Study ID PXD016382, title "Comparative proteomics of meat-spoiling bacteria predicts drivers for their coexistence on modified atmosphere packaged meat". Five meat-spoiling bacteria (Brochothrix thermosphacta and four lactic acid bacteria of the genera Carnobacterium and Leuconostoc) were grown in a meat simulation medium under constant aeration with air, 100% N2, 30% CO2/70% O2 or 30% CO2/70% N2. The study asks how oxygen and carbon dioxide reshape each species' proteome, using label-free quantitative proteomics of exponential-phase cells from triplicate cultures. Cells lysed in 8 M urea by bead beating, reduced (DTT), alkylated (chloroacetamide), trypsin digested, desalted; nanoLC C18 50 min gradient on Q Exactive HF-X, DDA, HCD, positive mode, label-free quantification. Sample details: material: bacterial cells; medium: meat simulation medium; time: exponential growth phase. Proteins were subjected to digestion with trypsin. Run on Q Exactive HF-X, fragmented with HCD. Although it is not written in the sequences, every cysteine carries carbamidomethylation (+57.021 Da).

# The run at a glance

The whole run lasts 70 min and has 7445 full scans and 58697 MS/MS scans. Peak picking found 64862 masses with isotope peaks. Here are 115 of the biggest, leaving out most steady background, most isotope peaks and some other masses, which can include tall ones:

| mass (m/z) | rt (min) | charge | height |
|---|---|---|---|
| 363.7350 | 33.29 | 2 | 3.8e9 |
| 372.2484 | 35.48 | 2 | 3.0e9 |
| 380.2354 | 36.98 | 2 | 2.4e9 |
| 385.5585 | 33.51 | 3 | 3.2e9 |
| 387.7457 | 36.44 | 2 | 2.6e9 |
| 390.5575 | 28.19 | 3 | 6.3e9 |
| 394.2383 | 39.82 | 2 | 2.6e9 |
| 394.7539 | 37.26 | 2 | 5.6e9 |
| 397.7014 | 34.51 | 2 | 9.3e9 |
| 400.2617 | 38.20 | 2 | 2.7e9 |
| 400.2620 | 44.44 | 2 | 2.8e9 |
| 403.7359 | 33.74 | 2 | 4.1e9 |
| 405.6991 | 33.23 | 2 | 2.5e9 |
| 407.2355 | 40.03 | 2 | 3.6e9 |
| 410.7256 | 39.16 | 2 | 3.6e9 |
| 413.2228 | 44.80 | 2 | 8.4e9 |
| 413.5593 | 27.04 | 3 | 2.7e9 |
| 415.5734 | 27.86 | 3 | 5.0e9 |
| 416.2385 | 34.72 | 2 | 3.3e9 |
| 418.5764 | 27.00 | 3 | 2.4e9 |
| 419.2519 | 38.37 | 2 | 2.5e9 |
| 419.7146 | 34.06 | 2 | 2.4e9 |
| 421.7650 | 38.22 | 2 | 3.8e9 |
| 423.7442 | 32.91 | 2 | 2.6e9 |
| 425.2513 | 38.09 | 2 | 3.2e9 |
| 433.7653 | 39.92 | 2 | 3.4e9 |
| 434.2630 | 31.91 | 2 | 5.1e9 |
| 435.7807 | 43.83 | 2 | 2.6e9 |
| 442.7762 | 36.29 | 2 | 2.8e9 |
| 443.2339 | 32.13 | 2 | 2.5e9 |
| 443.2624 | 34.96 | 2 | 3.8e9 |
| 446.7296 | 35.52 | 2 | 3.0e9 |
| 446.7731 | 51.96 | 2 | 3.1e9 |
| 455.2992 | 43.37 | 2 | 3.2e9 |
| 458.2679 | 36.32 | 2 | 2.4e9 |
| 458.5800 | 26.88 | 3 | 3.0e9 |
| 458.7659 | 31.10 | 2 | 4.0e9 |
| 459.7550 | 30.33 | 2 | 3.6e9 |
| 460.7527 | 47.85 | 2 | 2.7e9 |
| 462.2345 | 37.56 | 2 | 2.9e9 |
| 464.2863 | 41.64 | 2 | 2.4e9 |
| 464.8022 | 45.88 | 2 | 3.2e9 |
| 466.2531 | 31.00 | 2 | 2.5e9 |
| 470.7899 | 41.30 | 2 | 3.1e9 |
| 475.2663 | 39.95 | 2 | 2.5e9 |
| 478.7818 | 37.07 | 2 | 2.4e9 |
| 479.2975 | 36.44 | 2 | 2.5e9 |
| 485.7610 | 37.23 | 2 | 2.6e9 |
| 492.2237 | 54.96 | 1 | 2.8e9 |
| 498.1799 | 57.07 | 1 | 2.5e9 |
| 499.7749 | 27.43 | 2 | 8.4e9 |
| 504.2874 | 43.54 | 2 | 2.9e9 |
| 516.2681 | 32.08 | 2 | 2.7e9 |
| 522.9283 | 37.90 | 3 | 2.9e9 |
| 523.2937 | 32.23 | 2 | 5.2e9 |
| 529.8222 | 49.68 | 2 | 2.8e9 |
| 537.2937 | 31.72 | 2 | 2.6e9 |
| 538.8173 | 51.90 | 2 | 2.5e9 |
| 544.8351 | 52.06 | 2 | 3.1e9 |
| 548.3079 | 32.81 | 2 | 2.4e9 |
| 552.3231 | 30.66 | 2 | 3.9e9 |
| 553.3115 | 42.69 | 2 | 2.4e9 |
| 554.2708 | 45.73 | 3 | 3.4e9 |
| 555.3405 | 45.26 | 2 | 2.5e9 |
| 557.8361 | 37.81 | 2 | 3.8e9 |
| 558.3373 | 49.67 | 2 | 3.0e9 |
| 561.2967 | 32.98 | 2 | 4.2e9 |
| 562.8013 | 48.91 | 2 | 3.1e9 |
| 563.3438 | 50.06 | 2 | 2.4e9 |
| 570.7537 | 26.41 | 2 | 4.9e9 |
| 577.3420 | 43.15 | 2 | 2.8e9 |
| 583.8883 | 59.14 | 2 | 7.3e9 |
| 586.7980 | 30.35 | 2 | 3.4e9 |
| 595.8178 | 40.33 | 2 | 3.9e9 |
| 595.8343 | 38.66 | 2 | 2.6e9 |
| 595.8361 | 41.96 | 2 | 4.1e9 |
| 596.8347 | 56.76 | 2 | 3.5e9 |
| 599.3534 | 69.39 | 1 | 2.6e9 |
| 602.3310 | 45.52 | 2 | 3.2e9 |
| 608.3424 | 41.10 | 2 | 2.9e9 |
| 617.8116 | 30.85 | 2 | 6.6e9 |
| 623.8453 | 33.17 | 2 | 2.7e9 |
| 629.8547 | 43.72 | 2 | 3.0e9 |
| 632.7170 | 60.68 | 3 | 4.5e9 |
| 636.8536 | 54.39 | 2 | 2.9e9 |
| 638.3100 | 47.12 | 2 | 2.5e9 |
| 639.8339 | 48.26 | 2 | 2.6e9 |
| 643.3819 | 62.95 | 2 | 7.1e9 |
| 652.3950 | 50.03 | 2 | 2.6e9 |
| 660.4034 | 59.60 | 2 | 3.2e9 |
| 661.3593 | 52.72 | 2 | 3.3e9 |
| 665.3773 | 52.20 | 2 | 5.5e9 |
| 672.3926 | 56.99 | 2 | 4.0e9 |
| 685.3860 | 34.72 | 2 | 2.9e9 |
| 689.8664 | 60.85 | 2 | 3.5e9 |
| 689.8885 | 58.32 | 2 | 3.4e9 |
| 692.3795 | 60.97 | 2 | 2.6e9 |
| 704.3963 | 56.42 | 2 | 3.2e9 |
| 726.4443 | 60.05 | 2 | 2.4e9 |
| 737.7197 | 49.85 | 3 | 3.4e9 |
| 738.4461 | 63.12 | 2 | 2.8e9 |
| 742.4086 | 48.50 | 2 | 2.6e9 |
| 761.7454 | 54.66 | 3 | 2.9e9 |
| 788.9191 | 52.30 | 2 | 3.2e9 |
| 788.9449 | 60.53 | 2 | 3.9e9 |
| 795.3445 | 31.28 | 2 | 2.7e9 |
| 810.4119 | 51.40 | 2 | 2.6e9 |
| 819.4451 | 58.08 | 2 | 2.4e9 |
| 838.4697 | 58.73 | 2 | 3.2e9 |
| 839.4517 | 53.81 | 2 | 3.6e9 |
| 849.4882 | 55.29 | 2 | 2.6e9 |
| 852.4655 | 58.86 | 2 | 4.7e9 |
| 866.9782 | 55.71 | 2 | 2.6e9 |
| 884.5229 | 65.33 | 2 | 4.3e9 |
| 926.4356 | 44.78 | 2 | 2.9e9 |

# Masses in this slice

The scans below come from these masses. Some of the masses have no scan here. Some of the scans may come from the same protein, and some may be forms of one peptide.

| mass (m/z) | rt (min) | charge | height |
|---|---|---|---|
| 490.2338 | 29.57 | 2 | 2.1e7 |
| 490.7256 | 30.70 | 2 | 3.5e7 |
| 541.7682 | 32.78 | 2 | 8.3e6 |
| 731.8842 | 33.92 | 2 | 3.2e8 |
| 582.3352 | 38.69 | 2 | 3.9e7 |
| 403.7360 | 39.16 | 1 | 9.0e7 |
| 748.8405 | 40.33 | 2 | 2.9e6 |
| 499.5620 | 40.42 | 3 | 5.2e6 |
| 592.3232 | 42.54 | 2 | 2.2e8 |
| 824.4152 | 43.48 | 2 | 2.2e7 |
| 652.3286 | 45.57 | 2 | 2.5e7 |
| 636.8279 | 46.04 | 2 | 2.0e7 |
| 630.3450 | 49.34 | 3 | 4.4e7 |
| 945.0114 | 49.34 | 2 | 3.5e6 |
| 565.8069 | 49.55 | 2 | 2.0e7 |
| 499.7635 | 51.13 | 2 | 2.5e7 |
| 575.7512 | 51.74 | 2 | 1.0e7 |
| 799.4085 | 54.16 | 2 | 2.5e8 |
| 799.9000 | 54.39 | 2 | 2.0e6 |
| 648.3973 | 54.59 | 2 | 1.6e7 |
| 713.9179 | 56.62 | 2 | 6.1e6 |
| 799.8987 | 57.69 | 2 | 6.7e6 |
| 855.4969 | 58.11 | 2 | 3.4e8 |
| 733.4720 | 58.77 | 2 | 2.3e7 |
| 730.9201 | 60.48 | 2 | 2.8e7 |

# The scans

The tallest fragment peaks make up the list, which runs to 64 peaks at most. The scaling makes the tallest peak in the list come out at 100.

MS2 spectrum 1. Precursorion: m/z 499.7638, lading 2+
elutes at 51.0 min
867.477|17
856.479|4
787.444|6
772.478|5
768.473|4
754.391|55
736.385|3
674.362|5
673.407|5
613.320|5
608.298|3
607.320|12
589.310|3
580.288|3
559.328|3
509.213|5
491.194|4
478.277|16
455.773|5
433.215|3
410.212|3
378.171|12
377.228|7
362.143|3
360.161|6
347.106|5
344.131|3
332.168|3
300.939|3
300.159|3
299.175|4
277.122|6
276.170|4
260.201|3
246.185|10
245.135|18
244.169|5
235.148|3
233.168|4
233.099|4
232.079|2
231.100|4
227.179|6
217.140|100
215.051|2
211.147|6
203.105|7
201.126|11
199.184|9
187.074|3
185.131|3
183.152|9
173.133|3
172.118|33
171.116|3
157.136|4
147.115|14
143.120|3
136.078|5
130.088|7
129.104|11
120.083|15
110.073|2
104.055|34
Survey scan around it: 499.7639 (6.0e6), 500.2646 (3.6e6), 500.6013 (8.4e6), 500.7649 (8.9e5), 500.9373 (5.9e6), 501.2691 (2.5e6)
Match: MLFETMVK
How sure: firm
From: Branched-chain amino acid dehydrogenase (bcd, A0A1D2KIR8)
Peak identities: 217.140 a(2), 754.391 y(6), 104.055 imm M, 245.135 b(2), 867.477 y(7), 478.277 y(4), 120.083 imm F, 147.115 y(1), 378.171 int(FET), 607.320 y(5), 129.104 y(1)-H2O, 246.185 y(2), 203.105 int(ET-CO), 130.088 y(1)-NH3, 377.228 y(3), 277.122 int(FE), 360.161 int(FET-H2O), 509.213 int(FETM), 233.099 int(TM), 231.100 int(ET), 736.385 y(6)-H2O, 589.310 y(5)-H2O, 344.131 int(ETM-H2O), 362.143 int(ETM), 332.168 int(TMV)

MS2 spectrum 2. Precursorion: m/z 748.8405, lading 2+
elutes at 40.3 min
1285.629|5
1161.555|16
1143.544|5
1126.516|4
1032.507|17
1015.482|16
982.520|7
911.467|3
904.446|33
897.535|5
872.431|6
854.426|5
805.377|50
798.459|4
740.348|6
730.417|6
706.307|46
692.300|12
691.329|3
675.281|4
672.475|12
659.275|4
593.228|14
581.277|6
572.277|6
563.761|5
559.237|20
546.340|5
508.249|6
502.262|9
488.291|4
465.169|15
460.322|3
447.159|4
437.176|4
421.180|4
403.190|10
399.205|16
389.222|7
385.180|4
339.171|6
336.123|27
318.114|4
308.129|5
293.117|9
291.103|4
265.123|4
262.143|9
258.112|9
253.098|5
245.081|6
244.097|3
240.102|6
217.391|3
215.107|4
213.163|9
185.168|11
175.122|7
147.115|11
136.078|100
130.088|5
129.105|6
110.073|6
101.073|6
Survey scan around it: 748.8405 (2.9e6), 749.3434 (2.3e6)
Match: DGYEQVVFCHDK
How sure: firm
From: Branched-chain amino acid dehydrogenase (bcd, A0A1D2KIR8)
Peak identities: 136.078 imm Y, 805.377 y(6), 706.307 y(5), 904.446 y(7), 336.123 b(3), 559.237 y(4), 1032.507 y(8), 399.205 y(3), 1161.555 y(9), 1015.482 y(8)-NH3, 465.169 b(4), 593.228 b(5), 692.300 b(6), 147.115 y(1), 403.190 y(6)²⁺, 258.112 int(EQ), 293.117 int(YE), 262.143 y(2), 129.105 y(1)-H2O, 572.277 y(9)-H2O²⁺, 581.277 y(9)²⁺, 110.073 imm H, 240.102 int(EQ-H2O), 101.073 imm Q, 508.249 y(8)-NH3²⁺, 1143.544 y(9)-H2O, 130.088 y(1)-NH3, 308.129 a(3), 253.098 int(HD), 447.159 b(4)-H2O, 318.114 b(3)-H2O, 265.123 int(YE-CO), 437.176 a(4), 421.180 int(YEQ), 691.329 y(11)²⁺

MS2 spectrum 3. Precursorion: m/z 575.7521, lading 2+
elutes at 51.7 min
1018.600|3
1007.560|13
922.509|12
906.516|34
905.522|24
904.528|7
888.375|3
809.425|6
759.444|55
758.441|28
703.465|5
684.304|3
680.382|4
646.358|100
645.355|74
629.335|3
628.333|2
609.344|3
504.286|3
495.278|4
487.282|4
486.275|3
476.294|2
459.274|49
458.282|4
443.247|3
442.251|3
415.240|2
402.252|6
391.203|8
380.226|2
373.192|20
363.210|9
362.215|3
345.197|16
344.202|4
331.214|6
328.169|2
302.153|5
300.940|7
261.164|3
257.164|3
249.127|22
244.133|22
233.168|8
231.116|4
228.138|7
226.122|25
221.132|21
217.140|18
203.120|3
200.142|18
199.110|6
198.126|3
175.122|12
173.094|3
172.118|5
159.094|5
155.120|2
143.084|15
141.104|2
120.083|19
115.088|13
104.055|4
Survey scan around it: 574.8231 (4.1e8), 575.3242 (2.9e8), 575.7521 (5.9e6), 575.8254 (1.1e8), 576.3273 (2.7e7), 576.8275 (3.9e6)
Match: FDGFYWCR
How sure: good
From: DNA-binding response regulator (CNY62_09305, A0A291C1E7)
Peak identities: 120.083 imm F, 175.122 y(1), 159.094 imm W, 888.375 y(6), 684.304 y(4)

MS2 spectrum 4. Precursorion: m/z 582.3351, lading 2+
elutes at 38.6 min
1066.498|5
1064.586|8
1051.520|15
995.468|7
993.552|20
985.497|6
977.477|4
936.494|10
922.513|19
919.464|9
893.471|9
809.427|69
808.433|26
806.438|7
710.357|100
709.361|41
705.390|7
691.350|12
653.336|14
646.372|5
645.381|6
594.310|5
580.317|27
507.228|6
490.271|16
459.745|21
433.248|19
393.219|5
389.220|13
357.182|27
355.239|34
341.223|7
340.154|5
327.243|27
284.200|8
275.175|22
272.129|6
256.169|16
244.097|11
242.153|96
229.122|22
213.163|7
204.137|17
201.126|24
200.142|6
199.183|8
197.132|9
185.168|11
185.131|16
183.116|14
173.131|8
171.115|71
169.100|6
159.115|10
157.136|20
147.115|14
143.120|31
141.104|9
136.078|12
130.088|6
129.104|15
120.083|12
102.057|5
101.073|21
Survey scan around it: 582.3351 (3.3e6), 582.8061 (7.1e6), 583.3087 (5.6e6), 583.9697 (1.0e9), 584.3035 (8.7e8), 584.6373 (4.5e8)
Match: VAALVGYTNAGK
How sure: firm
From: GTPase HflX (hflX, A0A1D2L616)
Peak identities: 710.357 y(7), 242.153 b(3), 171.115 b(2), 809.427 y(8), 355.239 b(4), 143.120 a(2), 327.243 a(4), 275.175 y(3), 993.552 y(10), 157.136 int(AL-CO), 922.513 y(9), 204.137 y(2), 490.271 y(5), 256.169 int(AAL), 185.131 int(AL), 129.104 y(1)-H2O, 653.336 y(6), 147.115 y(1), 389.220 y(4), 136.078 imm Y, 185.168 int(LV-CO), 284.200 int(ALV), 1064.586 y(11), 341.223 int(ALVG), 213.163 int(LV), 130.088 y(1)-NH3
Another precursor seems to contribute: LDQVEFGTAGK, 2+, precursor 582.81. Ions: 229.122 b(2), 357.182 b(3), 433.248 y(5), 580.317 y(6), 709.361 y(7), 808.433 y(8), 936.494 y(9), 1051.520 y(10)

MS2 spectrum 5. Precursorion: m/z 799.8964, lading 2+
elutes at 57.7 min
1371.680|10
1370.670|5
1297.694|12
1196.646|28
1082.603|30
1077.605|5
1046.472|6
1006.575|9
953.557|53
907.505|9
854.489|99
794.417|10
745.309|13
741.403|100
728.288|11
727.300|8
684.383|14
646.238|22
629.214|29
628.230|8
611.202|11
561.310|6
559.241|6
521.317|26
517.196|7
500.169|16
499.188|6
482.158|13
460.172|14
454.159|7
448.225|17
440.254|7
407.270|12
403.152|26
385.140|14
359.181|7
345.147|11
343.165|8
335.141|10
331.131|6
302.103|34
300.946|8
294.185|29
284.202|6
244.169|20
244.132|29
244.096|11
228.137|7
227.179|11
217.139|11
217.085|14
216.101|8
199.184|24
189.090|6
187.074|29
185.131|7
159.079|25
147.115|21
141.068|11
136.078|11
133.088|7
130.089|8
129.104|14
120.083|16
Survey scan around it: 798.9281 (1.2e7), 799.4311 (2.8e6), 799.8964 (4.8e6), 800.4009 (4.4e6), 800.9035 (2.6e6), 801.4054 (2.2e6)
Match: N[Deamidated]ADTNEVIGYNLFK
How sure: firm
From: DUF4479 domain-containing protein (CNY62_10185, A0A1D2LFM6)
Peak identities: 741.403 y(6), 854.489 y(7), 953.557 y(8), 302.103 b(3), 1082.603 y(9), 294.185 y(2), 187.074 b(2), 629.214 b(6)-NH3, 1196.646 y(10), 403.152 b(4), 521.317 y(4), 159.079 a(2), 646.238 b(6), 147.115 y(1), 448.225 int(IGYN), 500.169 b(5)-NH3, 120.083 imm F, 217.085 int(DT), 129.104 y(1)-H2O, 385.140 b(4)-H2O, 684.383 y(5), 460.172 int(DTNE), 745.309 b(7), 1297.694 y(11), 407.270 y(3), 728.288 b(7)-NH3, 244.096 int(NE), 345.147 int(TNE), 136.078 imm Y, 335.141 int(GYN), 628.230 b(6)-H2O, 130.089 y(1)-NH3, 216.101 int(TN), 343.165 int(NEV), 727.300 b(7)-H2O, 228.137 int(NL), 517.196 b(5), 499.188 b(5)-H2O, 331.131 int(DTN), 189.090 int(DT-CO)

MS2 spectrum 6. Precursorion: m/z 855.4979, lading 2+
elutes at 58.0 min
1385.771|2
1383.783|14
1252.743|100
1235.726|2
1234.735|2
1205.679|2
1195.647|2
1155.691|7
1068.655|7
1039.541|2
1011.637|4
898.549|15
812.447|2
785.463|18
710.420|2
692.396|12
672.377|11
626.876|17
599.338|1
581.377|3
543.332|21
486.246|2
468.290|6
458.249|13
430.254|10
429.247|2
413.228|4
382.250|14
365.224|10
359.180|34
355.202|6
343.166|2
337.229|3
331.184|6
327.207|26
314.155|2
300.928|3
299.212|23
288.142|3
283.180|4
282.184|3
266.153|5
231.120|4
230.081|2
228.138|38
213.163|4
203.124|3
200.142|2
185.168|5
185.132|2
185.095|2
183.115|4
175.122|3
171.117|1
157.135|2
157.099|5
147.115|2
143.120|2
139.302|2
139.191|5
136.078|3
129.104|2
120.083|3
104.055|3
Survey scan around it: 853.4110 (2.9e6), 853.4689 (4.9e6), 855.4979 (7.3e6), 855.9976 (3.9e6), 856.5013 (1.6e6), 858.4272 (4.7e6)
Match: VGAVMPSGLIIEPSALR
How sure: firm
From: DUF4479 domain-containing protein (CNY62_10185, A0A1D2LFM6)
Peak identities: 1252.743 y(12), 228.138 b(3), 359.180 int(GAVM), 327.207 b(4), 299.212 a(4), 543.332 y(5), 785.463 y(7), 626.876 y(12)²⁺, 898.549 y(8), 1383.783 y(13), 458.249 b(5), 692.396 y(13)²⁺, 672.377 y(6), 430.254 a(5), 1155.691 y(11), 1068.655 y(10), 355.202 int(PSGL), 468.290 int(PSGLI), 157.099 b(2), 231.120 int(VM), 1011.637 y(9), 175.122 y(1), 104.055 imm M, 203.124 int(VM-CO), 581.377 int(PSGLII), 185.132 int(AL), 157.135 int(AL-CO), 200.142 a(3), 129.104 a(2), 812.447 b(9), 185.095 int(PS), 1235.726 y(12)-NH3, 429.247 y(4)-NH3, 1234.735 y(12)-H2O

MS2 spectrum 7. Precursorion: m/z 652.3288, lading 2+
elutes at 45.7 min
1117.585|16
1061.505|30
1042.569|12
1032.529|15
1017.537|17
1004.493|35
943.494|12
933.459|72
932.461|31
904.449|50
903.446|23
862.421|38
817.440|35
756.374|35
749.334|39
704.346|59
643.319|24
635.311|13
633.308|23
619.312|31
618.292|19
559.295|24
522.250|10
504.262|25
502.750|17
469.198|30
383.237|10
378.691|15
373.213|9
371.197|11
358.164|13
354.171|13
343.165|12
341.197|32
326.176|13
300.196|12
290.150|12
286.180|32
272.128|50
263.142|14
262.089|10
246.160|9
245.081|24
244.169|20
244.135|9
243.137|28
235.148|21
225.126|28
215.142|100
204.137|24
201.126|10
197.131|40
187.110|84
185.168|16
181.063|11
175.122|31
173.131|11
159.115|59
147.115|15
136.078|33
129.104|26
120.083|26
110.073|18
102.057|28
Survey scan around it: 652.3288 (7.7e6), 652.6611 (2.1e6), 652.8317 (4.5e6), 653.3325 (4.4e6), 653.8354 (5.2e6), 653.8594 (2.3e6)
Match: GDVVALMNEEAR
How sure: firm
From: GTPase HflX (hflX, A0A1D2L616)
Peak identities: 933.459 y(8), 272.128 b(3), 749.334 y(6), 862.421 y(7), 175.122 y(1), 102.057 imm E, 643.319 parent-H2O²⁺, 618.292 y(5), 1032.529 y(9), 371.197 b(4), 244.135 a(3), 246.160 y(2)

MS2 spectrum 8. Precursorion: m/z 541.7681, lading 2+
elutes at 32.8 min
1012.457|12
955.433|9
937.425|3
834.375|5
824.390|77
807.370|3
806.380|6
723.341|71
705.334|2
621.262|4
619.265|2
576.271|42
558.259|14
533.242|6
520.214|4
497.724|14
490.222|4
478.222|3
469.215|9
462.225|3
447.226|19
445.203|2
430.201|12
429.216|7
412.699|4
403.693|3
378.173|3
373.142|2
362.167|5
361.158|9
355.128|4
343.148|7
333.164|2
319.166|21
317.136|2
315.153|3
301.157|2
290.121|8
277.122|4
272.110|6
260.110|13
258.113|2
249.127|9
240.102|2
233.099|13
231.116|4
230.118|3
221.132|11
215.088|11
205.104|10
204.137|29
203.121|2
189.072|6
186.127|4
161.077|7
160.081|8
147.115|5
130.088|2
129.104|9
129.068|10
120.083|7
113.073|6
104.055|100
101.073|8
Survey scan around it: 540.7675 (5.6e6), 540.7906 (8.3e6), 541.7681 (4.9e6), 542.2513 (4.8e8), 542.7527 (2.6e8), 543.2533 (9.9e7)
Match: none found

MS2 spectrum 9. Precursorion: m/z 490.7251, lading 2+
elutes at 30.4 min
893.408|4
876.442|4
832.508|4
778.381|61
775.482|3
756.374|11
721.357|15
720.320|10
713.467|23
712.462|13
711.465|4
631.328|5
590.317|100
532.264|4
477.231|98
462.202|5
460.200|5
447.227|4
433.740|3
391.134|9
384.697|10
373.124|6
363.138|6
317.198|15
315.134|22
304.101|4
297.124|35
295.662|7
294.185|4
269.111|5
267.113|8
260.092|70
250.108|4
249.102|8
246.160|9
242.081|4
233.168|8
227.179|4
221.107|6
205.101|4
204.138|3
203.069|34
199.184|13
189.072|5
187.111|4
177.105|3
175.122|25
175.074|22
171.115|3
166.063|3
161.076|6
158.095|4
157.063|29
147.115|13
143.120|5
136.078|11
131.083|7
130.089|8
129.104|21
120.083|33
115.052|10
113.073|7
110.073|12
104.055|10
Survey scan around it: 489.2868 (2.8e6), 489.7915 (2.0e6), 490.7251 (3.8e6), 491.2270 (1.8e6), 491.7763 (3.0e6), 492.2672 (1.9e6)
Match: SN[Deamidated]GMICAAR
How sure: firm
From: DUF4479 domain-containing protein (CNY62_10185, A0A1D2LFM6)
Peak identities: 590.317 y(5), 477.231 y(4), 260.092 b(3), 778.381 y(7), 203.069 b(2), 175.122 y(1), 175.074 a(2), 317.198 y(3), 721.357 y(6), 104.055 imm M, 391.134 b(4), 246.160 y(2), 295.662 y(5)²⁺, 363.138 a(4), 373.124 b(4)-H2O, 161.076 int(GM-CO), 460.200 y(4)-NH3, 189.072 int(GM), 242.081 b(3)-H2O, 893.408 y(8), 158.095 y(1)-NH3, 304.101 int(N[Deamidated]GM)

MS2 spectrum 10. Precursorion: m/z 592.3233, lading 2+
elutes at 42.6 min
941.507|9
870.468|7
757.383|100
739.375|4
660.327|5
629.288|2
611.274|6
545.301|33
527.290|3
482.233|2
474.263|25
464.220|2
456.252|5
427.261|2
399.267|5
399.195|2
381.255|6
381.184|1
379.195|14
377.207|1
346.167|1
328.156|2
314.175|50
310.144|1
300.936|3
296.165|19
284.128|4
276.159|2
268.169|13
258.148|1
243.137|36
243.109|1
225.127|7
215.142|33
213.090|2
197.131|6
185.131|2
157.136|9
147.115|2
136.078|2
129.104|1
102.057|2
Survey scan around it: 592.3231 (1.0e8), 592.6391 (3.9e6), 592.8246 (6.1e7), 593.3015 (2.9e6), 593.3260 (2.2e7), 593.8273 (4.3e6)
Match: ELAIPDAPTEK
How sure: firm
From: DUF4479 domain-containing protein (CNY62_10185, A0A1D2LFM6)
Peak identities: 757.383 y(7), 314.175 b(3), 243.137 b(2), 215.142 a(2), 545.301 y(5), 474.263 y(4), 296.165 b(3)-H2O, 379.195 y(7)²⁺, 941.507 y(9), 157.136 int(LA-CO), 870.468 y(8), 225.127 b(2)-H2O, 611.274 int(PDAPTE), 660.327 y(6), 456.252 y(4)-H2O, 399.267 a(4), 284.128 int(PDA), 739.375 y(7)-H2O, 527.290 y(5)-H2O, 185.131 int(LA), 213.090 int(PD), 328.156 int(PTE), 482.233 int(PDAPT), 147.115 y(1), 102.057 a(1), 276.159 y(2), 399.195 int(APTE), 427.261 b(4), 377.207 y(3), 381.184 int(PDAP), 310.144 int(PTE-H2O), 258.148 y(2)-H2O, 129.104 y(1)-H2O

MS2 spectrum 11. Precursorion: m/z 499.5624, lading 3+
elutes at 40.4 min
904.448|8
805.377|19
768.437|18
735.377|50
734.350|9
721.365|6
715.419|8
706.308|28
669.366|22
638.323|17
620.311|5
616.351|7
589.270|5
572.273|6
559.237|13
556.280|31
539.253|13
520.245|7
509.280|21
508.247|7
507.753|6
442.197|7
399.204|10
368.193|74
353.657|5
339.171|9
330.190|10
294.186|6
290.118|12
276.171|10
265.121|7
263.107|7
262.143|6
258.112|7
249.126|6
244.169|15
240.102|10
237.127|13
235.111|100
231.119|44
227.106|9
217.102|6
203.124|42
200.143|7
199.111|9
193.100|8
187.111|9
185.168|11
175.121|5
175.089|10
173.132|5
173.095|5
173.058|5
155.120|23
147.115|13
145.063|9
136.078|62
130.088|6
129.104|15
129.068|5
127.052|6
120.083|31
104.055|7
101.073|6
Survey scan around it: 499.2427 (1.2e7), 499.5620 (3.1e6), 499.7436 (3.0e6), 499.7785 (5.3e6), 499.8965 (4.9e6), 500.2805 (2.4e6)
The same neutral mass as scan 2, at another charge and at about the same time. Recurring here: that scan's y(1), y(2), y(3), y(4), y(5), y(6) and y(7).
Match: DGYEQVVFCHDK
How sure: firm
From: Branched-chain amino acid dehydrogenase (bcd, A0A1D2KIR8)
Peak identities: 136.078 imm Y, 120.083 imm F, 706.308 y(5), 805.377 y(6), 129.104 y(1)-H2O, 147.115 y(1), 559.237 y(4), 399.204 y(3), 145.063 a(2), 904.448 y(7), 508.247 y(8)-NH3²⁺, 520.245 int(YEQV), 130.088 y(1)-NH3, 572.273 y(9)-H2O²⁺, 507.753 y(8)-H2O²⁺, 262.143 y(2), 101.073 imm Q, 353.657 y(5)²⁺, 173.058 b(2)

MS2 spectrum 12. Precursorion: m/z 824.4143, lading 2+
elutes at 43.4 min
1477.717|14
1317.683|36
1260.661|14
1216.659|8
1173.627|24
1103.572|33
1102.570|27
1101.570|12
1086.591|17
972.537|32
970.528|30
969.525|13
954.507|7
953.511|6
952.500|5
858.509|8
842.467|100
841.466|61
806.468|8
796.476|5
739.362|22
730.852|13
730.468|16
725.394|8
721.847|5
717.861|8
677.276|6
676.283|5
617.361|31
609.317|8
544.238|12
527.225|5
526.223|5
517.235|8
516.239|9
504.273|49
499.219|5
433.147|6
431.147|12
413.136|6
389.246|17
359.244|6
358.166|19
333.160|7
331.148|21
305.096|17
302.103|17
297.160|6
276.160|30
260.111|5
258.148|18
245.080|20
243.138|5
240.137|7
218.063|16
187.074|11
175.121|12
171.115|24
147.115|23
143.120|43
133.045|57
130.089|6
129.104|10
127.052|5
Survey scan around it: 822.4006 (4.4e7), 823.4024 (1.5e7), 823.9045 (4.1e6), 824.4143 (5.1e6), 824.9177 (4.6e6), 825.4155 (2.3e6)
Match: AVCGSSNNQLLDIEK
How sure: firm
From: Branched-chain amino acid dehydrogenase (bcd, A0A1D2KIR8)
Peak identities: 133.045 imm C(cam), 504.273 y(4), 143.120 a(2), 1317.683 y(12), 617.361 y(5), 276.160 y(2), 171.115 b(2), 1173.627 y(10), 147.115 y(1), 739.362 y(13)²⁺, 331.148 b(3), 358.166 int(DIE), 258.148 y(2)-H2O, 305.096 int(CGS), 389.246 y(3), 1086.591 y(9), 218.063 int(CG), 1477.717 y(13), 1260.661 y(11), 730.852 y(13)-NH3²⁺, 129.104 y(1)-H2O, 858.509 y(7), 130.089 y(1)-NH3, 260.111 int(VC), 676.283 b(7), 243.138 int(IE)

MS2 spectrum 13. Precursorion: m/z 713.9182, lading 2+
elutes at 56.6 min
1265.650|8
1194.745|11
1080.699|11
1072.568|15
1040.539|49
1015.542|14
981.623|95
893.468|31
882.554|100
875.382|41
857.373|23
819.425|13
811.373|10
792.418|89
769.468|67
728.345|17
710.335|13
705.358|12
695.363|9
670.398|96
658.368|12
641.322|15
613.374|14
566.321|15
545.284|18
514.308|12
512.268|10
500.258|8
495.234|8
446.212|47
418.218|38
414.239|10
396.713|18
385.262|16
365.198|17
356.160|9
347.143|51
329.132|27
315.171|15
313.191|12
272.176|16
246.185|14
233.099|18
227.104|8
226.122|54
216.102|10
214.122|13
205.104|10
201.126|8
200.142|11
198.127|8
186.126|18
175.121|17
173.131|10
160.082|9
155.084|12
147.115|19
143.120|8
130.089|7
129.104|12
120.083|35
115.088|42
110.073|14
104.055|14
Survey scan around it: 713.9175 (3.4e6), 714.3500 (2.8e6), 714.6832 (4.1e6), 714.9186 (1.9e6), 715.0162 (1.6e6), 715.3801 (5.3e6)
Match: MTNVVLVGVELPR
How sure: firm
From: GTPase HflX (hflX, A0A1D2L616)
Peak identities: 882.554 y(8), 670.398 y(6), 981.623 y(9), 769.468 y(7), 347.143 b(3), 446.212 b(4), 418.218 a(4), 329.132 b(3)-H2O, 545.284 b(5), 186.126 int(NV-CO), 233.099 b(2), 175.121 y(1), 385.262 y(3), 272.176 y(2), 315.171 int(TNV), 104.055 imm M, 613.374 y(5), 214.122 int(NV), 514.308 y(4), 658.368 b(6), 313.191 int(NVV), 1080.699 y(10), 1194.745 y(11), 414.239 int(TNVV), 205.104 a(2), 216.102 int(TN)

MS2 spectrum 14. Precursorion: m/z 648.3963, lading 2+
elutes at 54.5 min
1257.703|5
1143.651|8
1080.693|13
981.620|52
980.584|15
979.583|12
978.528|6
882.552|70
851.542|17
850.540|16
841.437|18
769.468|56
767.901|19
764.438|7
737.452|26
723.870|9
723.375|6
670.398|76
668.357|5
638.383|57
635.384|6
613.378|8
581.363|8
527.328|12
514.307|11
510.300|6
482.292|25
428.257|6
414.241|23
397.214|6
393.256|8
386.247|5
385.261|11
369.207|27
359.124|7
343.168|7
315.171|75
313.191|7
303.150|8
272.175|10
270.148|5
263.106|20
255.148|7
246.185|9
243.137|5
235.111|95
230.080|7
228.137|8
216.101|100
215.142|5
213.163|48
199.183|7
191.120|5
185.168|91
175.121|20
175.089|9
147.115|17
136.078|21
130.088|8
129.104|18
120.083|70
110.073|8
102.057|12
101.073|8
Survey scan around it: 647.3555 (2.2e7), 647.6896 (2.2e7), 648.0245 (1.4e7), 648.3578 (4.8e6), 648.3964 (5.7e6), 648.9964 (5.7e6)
Compared with scan 13, the neutral mass is about 131.04 Da lighter. Recurring here: that scan's y(3), y(4), y(5), y(6), y(7), y(8), y(9) and y(10). Moved by the same mass: scan 13's b(3) to 216.101 (b(2) here), b(4) to 315.171 (b(3) here), b(5) to 414.241 (b(4) here), b(6) to 527.328 (b(5) here).
Match: TNVVLVGVELPR
How sure: firm
From: GTPase HflX (hflX, A0A1D2L616)
Peak identities: 216.101 b(2), 185.168 int(VL-CO), 670.398 y(6), 315.171 b(3), 882.552 y(8), 769.468 y(7), 981.620 y(9), 213.163 int(VL), 414.241 b(4), 175.121 y(1), 1080.693 y(10), 527.328 b(5), 102.057 imm E, 385.261 y(3), 514.307 y(4), 272.175 y(2), 613.378 y(5), 255.148 y(2)-NH3, 313.191 int(NVV), 510.300 b(5)-NH3, 397.214 b(4)-NH3, 243.137 int(EL), 215.142 int(EL-CO), 386.247 a(4)

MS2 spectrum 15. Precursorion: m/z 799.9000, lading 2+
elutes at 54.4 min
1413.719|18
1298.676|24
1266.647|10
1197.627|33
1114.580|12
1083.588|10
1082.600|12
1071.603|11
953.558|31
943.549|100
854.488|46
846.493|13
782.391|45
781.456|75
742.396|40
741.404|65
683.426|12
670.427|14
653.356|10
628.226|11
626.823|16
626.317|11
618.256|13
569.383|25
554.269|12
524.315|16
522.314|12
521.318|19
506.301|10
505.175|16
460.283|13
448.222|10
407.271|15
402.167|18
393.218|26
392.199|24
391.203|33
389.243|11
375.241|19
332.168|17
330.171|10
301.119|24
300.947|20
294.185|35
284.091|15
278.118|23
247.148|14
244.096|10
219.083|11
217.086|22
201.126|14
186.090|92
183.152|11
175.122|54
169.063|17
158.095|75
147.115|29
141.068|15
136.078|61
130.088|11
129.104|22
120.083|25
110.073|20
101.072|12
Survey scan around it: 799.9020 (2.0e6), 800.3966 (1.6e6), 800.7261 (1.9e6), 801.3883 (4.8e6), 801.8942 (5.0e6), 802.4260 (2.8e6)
Same precursor as scan 5, but 3 min earlier. A modification may sit on another residue here, which would move the fragments between the two sites. Recurring here: that scan's y(1), y(2), y(3), y(4), y(6), y(7), y(8) and y(9).
Match: NADTN[Deamidated]EVIGYNLFK
How sure: firm
From: DUF4479 domain-containing protein (CNY62_10185, A0A1D2LFM6)
Peak identities: 186.090 b(2), 158.095 a(2), 741.404 y(6), 136.078 imm Y, 854.488 y(7), 294.185 y(2), 391.203 int(YNL), 1197.627 y(10), 953.558 y(8), 147.115 y(1), 120.083 imm F, 301.119 b(3), 1298.676 y(11), 278.118 int(YN), 217.086 int(DT), 129.104 y(1)-H2O, 521.318 y(4), 1413.719 y(12), 402.167 b(4), 169.063 b(2)-NH3, 407.271 y(3), 284.091 b(3)-NH3, 1082.600 y(9), 628.226 b(6)-H2O, 130.088 y(1)-NH3, 448.222 int(IGYN)

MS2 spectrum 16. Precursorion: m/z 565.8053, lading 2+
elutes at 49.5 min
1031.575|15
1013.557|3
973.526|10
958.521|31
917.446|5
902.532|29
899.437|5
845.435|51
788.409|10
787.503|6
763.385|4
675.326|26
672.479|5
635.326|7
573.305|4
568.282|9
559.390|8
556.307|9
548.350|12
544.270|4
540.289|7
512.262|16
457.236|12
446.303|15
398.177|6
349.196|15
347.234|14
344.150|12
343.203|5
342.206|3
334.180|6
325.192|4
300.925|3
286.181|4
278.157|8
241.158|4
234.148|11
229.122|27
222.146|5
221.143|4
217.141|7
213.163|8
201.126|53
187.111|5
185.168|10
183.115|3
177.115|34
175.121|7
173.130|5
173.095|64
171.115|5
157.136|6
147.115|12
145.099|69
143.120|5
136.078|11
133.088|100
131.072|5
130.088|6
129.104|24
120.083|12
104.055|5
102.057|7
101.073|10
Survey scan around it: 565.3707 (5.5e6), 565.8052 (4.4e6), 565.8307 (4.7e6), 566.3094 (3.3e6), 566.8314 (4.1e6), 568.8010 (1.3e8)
Match: TALGIYYAMK
How sure: firm
From: Branched-chain amino acid dehydrogenase (bcd, A0A1D2KIR8)
Peak identities: 145.099 a(2), 173.095 b(2), 845.435 y(7), 958.521 y(8), 675.326 y(5), 129.104 y(1)-H2O, 512.262 y(4), 349.196 y(3), 147.115 y(1), 136.078 imm Y, 788.409 y(6), 278.157 y(2), 398.177 int(YYA), 334.180 int(GIY), 130.088 y(1)-NH3, 104.055 imm M, 343.203 b(4), 286.181 b(3), 325.192 b(4)-H2O
Another precursor seems to contribute: VEDDLIVLSK, 2+, precursor 565.83. Ions: 229.122 b(2), 234.148 y(2), 344.150 b(3), 347.234 y(3), 446.303 y(4), 559.390 y(5), 672.479 y(6), 787.503 y(7), 902.532 y(8), 1031.575 y(9)

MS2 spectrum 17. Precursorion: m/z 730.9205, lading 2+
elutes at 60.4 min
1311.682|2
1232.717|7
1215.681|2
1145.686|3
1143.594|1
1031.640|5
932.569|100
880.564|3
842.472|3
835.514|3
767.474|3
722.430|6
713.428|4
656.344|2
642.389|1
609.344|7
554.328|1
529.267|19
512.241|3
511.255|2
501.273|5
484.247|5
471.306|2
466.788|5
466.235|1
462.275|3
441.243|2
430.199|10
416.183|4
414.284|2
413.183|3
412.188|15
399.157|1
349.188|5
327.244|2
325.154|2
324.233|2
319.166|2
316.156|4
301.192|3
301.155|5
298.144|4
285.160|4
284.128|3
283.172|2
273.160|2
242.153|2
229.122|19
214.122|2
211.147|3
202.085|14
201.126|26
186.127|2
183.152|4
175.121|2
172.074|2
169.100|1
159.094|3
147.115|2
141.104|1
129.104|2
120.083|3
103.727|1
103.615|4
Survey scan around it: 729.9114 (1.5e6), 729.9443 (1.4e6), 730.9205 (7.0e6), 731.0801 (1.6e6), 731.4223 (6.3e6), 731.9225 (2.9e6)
Match: DISNVPIIFISSR
How sure: firm
From: DNA-binding response regulator (CNY62_09305, A0A291C1E7)
Peak identities: 932.569 y(8), 201.126 a(2), 229.122 b(2), 529.267 b(5), 412.188 b(4)-H2O, 202.085 int(SN), 430.199 b(4), 609.344 y(5), 1232.717 y(11), 722.430 y(6), 301.155 int(SNV), 466.788 y(8)²⁺, 1031.640 y(9), 349.188 y(3), 501.273 a(5), 298.144 b(3)-H2O, 183.152 int(PI-CO), 316.156 b(3), 512.241 b(5)-NH3, 1145.686 y(10), 211.147 int(PI), 462.275 y(4), 835.514 y(7), 120.083 imm F, 511.255 b(5)-H2O, 186.127 int(NV-CO), 1215.681 y(11)-NH3, 471.306 int(PIIF), 175.121 y(1), 324.233 int(PII), 214.122 int(NV)

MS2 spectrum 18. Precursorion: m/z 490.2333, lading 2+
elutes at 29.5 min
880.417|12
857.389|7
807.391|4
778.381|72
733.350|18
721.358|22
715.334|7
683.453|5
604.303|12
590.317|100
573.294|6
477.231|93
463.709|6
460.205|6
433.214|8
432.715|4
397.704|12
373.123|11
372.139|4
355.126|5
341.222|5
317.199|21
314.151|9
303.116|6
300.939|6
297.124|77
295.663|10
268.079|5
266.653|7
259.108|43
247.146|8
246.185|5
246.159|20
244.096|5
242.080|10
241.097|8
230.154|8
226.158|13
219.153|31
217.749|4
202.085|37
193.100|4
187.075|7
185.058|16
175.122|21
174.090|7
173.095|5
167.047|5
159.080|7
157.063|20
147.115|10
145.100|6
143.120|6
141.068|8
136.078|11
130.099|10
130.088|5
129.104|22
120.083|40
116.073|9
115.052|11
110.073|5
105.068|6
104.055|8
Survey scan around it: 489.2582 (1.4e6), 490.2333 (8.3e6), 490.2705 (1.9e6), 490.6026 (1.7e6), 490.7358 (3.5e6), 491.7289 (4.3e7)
Compared with scan 9, this peptide measures about 0.98 Da lighter. Recurring here: that scan's y(1), y(2), y(3), y(4), y(5), y(5)²⁺, y(6) and y(7). Shifted by that mass: that scan's b(2) to 202.085, b(3) to 259.108.
Match: SNGMICAAR
How sure: firm
From: DUF4479 domain-containing protein (CNY62_10185, A0A1D2LFM6)
Peak identities: 590.317 y(5), 477.231 y(4), 778.381 y(7), 259.108 b(3), 202.085 b(2), 721.358 y(6), 175.122 y(1), 317.199 y(3), 246.159 y(2), 185.058 b(2)-NH3, 373.123 b(4)-NH3, 295.663 y(5)²⁺, 242.080 b(3)-NH3, 241.097 b(3)-H2O, 104.055 imm M, 174.090 a(2), 460.205 y(4)-NH3, 573.294 y(5)-NH3, 303.116 int(NGM), 372.139 b(4)-H2O

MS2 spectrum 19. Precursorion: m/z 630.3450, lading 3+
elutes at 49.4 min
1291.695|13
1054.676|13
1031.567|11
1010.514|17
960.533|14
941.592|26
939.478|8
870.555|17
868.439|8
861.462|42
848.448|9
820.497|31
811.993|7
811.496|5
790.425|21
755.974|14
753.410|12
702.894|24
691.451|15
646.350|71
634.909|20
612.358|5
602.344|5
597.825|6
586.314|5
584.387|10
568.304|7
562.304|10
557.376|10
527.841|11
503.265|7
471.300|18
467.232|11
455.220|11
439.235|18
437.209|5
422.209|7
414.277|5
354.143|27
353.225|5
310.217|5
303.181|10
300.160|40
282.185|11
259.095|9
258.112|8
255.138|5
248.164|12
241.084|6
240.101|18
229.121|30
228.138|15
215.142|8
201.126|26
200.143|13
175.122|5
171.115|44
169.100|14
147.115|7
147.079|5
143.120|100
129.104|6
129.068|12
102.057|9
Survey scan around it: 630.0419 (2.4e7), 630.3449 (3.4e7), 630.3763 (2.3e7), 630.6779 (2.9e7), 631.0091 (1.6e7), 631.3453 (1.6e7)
Match: EQNIIPAIAADHLAEQR
How sure: firm
From: Branched-chain amino acid dehydrogenase (bcd, A0A1D2KIR8)
Peak identities: 646.350 y(12)²⁺, 354.143 b(3)-H2O, 702.894 y(13)²⁺, 240.101 b(2)-H2O, 1010.514 y(9), 1291.695 y(12), 753.410 y(6), 282.185 int(IPA), 467.232 b(4)-H2O, 562.304 y(10)²⁺, 303.181 y(2), 102.057 a(1), 868.439 y(7), 939.478 y(8), 258.112 b(2), 503.265 y(4), 597.825 y(11)²⁺, 241.084 b(2)-NH3, 175.122 y(1), 353.225 int(PAIA)

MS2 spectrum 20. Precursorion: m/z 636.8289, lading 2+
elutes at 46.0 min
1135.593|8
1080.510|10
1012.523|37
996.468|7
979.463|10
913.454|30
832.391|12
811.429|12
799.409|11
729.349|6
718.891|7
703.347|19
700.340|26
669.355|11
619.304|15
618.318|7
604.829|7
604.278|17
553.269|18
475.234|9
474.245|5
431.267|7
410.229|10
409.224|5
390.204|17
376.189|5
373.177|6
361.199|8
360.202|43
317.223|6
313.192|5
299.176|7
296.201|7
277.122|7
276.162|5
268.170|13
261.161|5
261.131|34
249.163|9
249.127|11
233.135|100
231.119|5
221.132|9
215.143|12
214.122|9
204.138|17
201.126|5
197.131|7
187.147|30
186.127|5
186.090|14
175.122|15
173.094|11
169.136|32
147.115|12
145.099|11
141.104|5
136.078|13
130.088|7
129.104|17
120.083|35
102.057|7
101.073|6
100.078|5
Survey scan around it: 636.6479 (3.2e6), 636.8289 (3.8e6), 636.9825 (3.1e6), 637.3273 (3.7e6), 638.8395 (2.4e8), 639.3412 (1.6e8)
Match: M[Oxidation]IVNVFYNEK
How sure: firm
From: DUF4479 domain-containing protein (CNY62_10185, A0A1D2LFM6)
Peak identities: 233.135 a(2), 360.202 b(3), 1012.523 y(8), 120.083 imm F, 261.131 b(2), 913.454 y(7), 700.340 y(5), 553.269 y(4), 129.104 y(1)-H2O, 390.204 y(3), 136.078 imm Y, 147.115 y(1), 799.409 y(6), 214.122 int(VN), 130.088 y(1)-NH3, 102.057 imm E, 197.131 b(2)-CH4SO, 296.201 b(3)-CH4SO, 604.829 parent-CH4SO²⁺, 373.177 y(3)-NH3, 276.162 y(2), 313.192 int(VNV), 186.127 int(VN-CO), 474.245 b(4)

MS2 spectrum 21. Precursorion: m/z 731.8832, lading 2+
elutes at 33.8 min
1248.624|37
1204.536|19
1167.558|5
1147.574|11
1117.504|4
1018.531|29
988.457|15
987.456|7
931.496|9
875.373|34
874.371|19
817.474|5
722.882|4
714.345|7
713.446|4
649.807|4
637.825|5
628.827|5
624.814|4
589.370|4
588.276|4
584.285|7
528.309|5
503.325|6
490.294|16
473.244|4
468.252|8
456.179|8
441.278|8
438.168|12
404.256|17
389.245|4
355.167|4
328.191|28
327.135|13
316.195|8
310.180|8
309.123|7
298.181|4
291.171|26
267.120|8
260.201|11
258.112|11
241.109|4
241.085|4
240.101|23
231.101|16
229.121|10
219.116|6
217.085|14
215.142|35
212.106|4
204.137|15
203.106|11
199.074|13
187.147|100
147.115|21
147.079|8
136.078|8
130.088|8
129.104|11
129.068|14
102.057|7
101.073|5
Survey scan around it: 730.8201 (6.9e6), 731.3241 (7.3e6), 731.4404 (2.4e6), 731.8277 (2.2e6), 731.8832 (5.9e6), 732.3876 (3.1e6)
Match: TITESNNNVTEIK
How sure: firm
From: DUF4479 domain-containing protein (CNY62_10185, A0A1D2LFM6)
Peak identities: 187.147 a(2), 1248.624 y(11), 215.142 b(2), 1018.531 y(9), 147.115 y(1), 490.294 y(4), 260.201 y(2), 129.104 y(1)-H2O, 1147.574 y(10), 931.496 y(8), 130.088 y(1)-NH3, 102.057 imm E, 298.181 b(3)-H2O, 722.882 parent-H2O²⁺, 389.245 y(3), 624.814 y(11)²⁺
Another precursor seems to contribute: EQSEIGNDDYYK, 2+, precursor 730.82. Ions: 258.112 b(2), 310.180 y(2), 473.244 y(3), 588.276 y(4), 874.371 y(7), 987.456 y(8)

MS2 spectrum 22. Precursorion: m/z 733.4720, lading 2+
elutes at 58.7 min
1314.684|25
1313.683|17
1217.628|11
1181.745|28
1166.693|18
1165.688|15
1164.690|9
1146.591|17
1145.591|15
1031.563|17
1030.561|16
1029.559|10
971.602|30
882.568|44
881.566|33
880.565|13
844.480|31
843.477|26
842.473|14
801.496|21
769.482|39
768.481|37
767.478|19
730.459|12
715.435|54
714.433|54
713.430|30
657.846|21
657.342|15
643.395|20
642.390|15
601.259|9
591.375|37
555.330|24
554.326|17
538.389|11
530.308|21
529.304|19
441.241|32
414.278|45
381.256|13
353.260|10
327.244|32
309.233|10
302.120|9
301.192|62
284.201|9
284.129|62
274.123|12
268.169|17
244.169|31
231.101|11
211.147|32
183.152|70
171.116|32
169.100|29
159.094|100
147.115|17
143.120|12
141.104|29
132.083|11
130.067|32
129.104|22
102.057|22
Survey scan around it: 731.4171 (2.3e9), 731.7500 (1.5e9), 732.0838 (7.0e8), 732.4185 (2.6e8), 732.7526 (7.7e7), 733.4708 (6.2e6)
Match: AVIPLGLAASQIAIK isolated at M+1
How sure: tentative
Other candidates: GLIPLGLAASQIAIK isolated at M+1, tentative
From: Potassium-transporting ATPase potassium-binding subunit (kdpA, A0A2X0S3T1), if the peptide is right
Peak identities for the first candidate: 714.433 y(7)-NH3+i, 591.375 y(12)²⁺, 171.116 b(2), 971.602 y(10), 713.430 y(7)-NH3, 1181.745 y(12), 129.104 y(1)-H2O, 801.496 y(8), 643.395 y(6)-NH3+i, 147.115 y(1), 642.390 y(6)-NH3, 381.256 b(4), 143.120 a(2), 730.459 y(7), 353.260 a(4), 284.201 b(3)

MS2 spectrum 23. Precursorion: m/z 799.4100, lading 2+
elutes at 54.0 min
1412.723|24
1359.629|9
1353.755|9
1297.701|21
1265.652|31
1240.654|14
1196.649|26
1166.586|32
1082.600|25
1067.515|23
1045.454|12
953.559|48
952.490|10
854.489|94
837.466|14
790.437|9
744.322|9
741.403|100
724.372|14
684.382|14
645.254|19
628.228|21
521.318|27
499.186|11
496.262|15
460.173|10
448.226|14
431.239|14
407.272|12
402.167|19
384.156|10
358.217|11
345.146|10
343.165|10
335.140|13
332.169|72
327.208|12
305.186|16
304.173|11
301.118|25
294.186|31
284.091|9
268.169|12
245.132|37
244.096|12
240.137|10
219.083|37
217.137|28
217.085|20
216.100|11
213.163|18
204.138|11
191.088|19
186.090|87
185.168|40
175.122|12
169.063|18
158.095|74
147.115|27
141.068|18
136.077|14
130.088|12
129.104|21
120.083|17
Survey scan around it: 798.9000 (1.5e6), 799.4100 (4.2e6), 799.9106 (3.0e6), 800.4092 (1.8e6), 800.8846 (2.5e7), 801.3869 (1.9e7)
Against scan 5, the neutral mass is about 0.97 Da lighter. Shared peaks include scan 5's y(4), y(5), y(6), y(7), y(8), y(9), y(10) and y(11). Shifted by that mass: that scan's b(6) to 645.254, b(7) to 744.322.
Match: NADTNEVIGYNLFK
How sure: firm
From: DUF4479 domain-containing protein (CNY62_10185, A0A1D2LFM6)
Peak identities: 741.403 y(6), 854.489 y(7), 186.090 b(2), 158.095 a(2), 953.559 y(8), 185.168 int(VI-CO), 294.186 y(2), 521.318 y(4), 147.115 y(1), 1196.649 y(10), 301.118 b(3), 1082.600 y(9), 1412.723 y(12), 628.228 b(6)-NH3, 1297.701 y(11), 129.104 y(1)-H2O, 217.085 int(DT), 645.254 b(6), 402.167 b(4), 169.063 b(2)-NH3, 213.163 int(VI), 120.083 imm F, 448.226 int(IGYN), 724.372 y(6)-NH3, 837.466 y(7)-NH3, 684.382 y(5), 136.077 imm Y, 335.140 int(GYN), 244.096 int(NE), 407.272 y(3), 130.088 y(1)-NH3, 216.100 int(TN), 499.186 b(5)-NH3, 343.165 int(NEV), 460.173 int(DTNE), 384.156 b(4)-H2O, 345.146 int(TNE), 284.091 b(3)-NH3, 744.322 b(7)

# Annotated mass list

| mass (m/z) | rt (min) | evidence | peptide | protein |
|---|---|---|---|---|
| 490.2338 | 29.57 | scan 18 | SNGMICAAR | DUF4479 domain-containing protein (A0A1D2LFM6) |
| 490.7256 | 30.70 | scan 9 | SN[Deamidated]GMICAAR | DUF4479 domain-containing protein (A0A1D2LFM6) |
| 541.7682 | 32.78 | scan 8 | unlabelled | - |
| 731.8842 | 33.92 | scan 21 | TITESNNNVTEIK | DUF4479 domain-containing protein (A0A1D2LFM6) |
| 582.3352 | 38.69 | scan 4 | VAALVGYTNAGK | hflX |
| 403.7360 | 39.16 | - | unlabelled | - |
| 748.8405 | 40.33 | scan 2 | DGYEQVVFCHDK | bcd |
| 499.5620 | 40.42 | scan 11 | DGYEQVVFCHDK | bcd |
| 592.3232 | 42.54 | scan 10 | ELAIPDAPTEK | DUF4479 domain-containing protein (A0A1D2LFM6) |
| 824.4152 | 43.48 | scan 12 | AVCGSSNNQLLDIEK | bcd |
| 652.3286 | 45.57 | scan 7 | GDVVALMNEEAR | hflX |
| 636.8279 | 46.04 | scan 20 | M[Oxidation]IVNVFYNEK | DUF4479 domain-containing protein (A0A1D2LFM6) |
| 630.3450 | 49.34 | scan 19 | EQNIIPAIAADHLAEQR | bcd |
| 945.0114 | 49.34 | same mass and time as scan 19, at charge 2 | EQNIIPAIAADHLAEQR | bcd |
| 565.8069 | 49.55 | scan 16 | TALGIYYAMK | bcd |
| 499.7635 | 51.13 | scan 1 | MLFETMVK | bcd |
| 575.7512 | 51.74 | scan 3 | FDGFYWCR | DNA-binding response regulator (A0A291C1E7) |
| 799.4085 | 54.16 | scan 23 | NADTNEVIGYNLFK | DUF4479 domain-containing protein (A0A1D2LFM6) |
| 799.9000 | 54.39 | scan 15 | NADTN[Deamidated]EVIGYNLFK | DUF4479 domain-containing protein (A0A1D2LFM6) |
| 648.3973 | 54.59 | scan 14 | TNVVLVGVELPR | hflX |
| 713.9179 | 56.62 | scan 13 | MTNVVLVGVELPR | hflX |
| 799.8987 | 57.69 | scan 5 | N[Deamidated]ADTNEVIGYNLFK | DUF4479 domain-containing protein (A0A1D2LFM6) |
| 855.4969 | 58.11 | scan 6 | VGAVMPSGLIIEPSALR | DUF4479 domain-containing protein (A0A1D2LFM6) |
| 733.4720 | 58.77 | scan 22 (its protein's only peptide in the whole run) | AVIPLGLAASQIAIK isolated at M+1 (uncertain) | kdpA, if the peptide is right (rests on one peptide) |
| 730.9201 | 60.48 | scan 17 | DISNVPIIFISSR | DNA-binding response regulator (A0A291C1E7) |

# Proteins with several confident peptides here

- Scans 1, 2, 11, 12, 16 and 19: 5 peptides of Branched-chain amino acid dehydrogenase (bcd, A0A1D2KIR8). These scans cover residues 1-20, 149-158, 254-268 and 326-342 of its 366 residues.
- Scans 3 and 17: 2 peptides of DNA-binding response regulator (CNY62_09305, A0A291C1E7). These scans cover residues 58-65 and 69-81 of its 225 residues.
- Scans 4, 7, 13 and 14: 4 peptides of GTPase HflX (hflX, A0A1D2L616). These scans cover residues 1-13, 196-207 and 376-387 of its 418 residues.
- Scans 5, 6, 9, 10, 15, 18, 20, 21 and 23: 6 peptides of DUF4479 domain-containing protein (CNY62_10185, A0A1D2LFM6). These scans cover residues 1-10, 28-54, 147-163 and 167-186 of its 206 residues.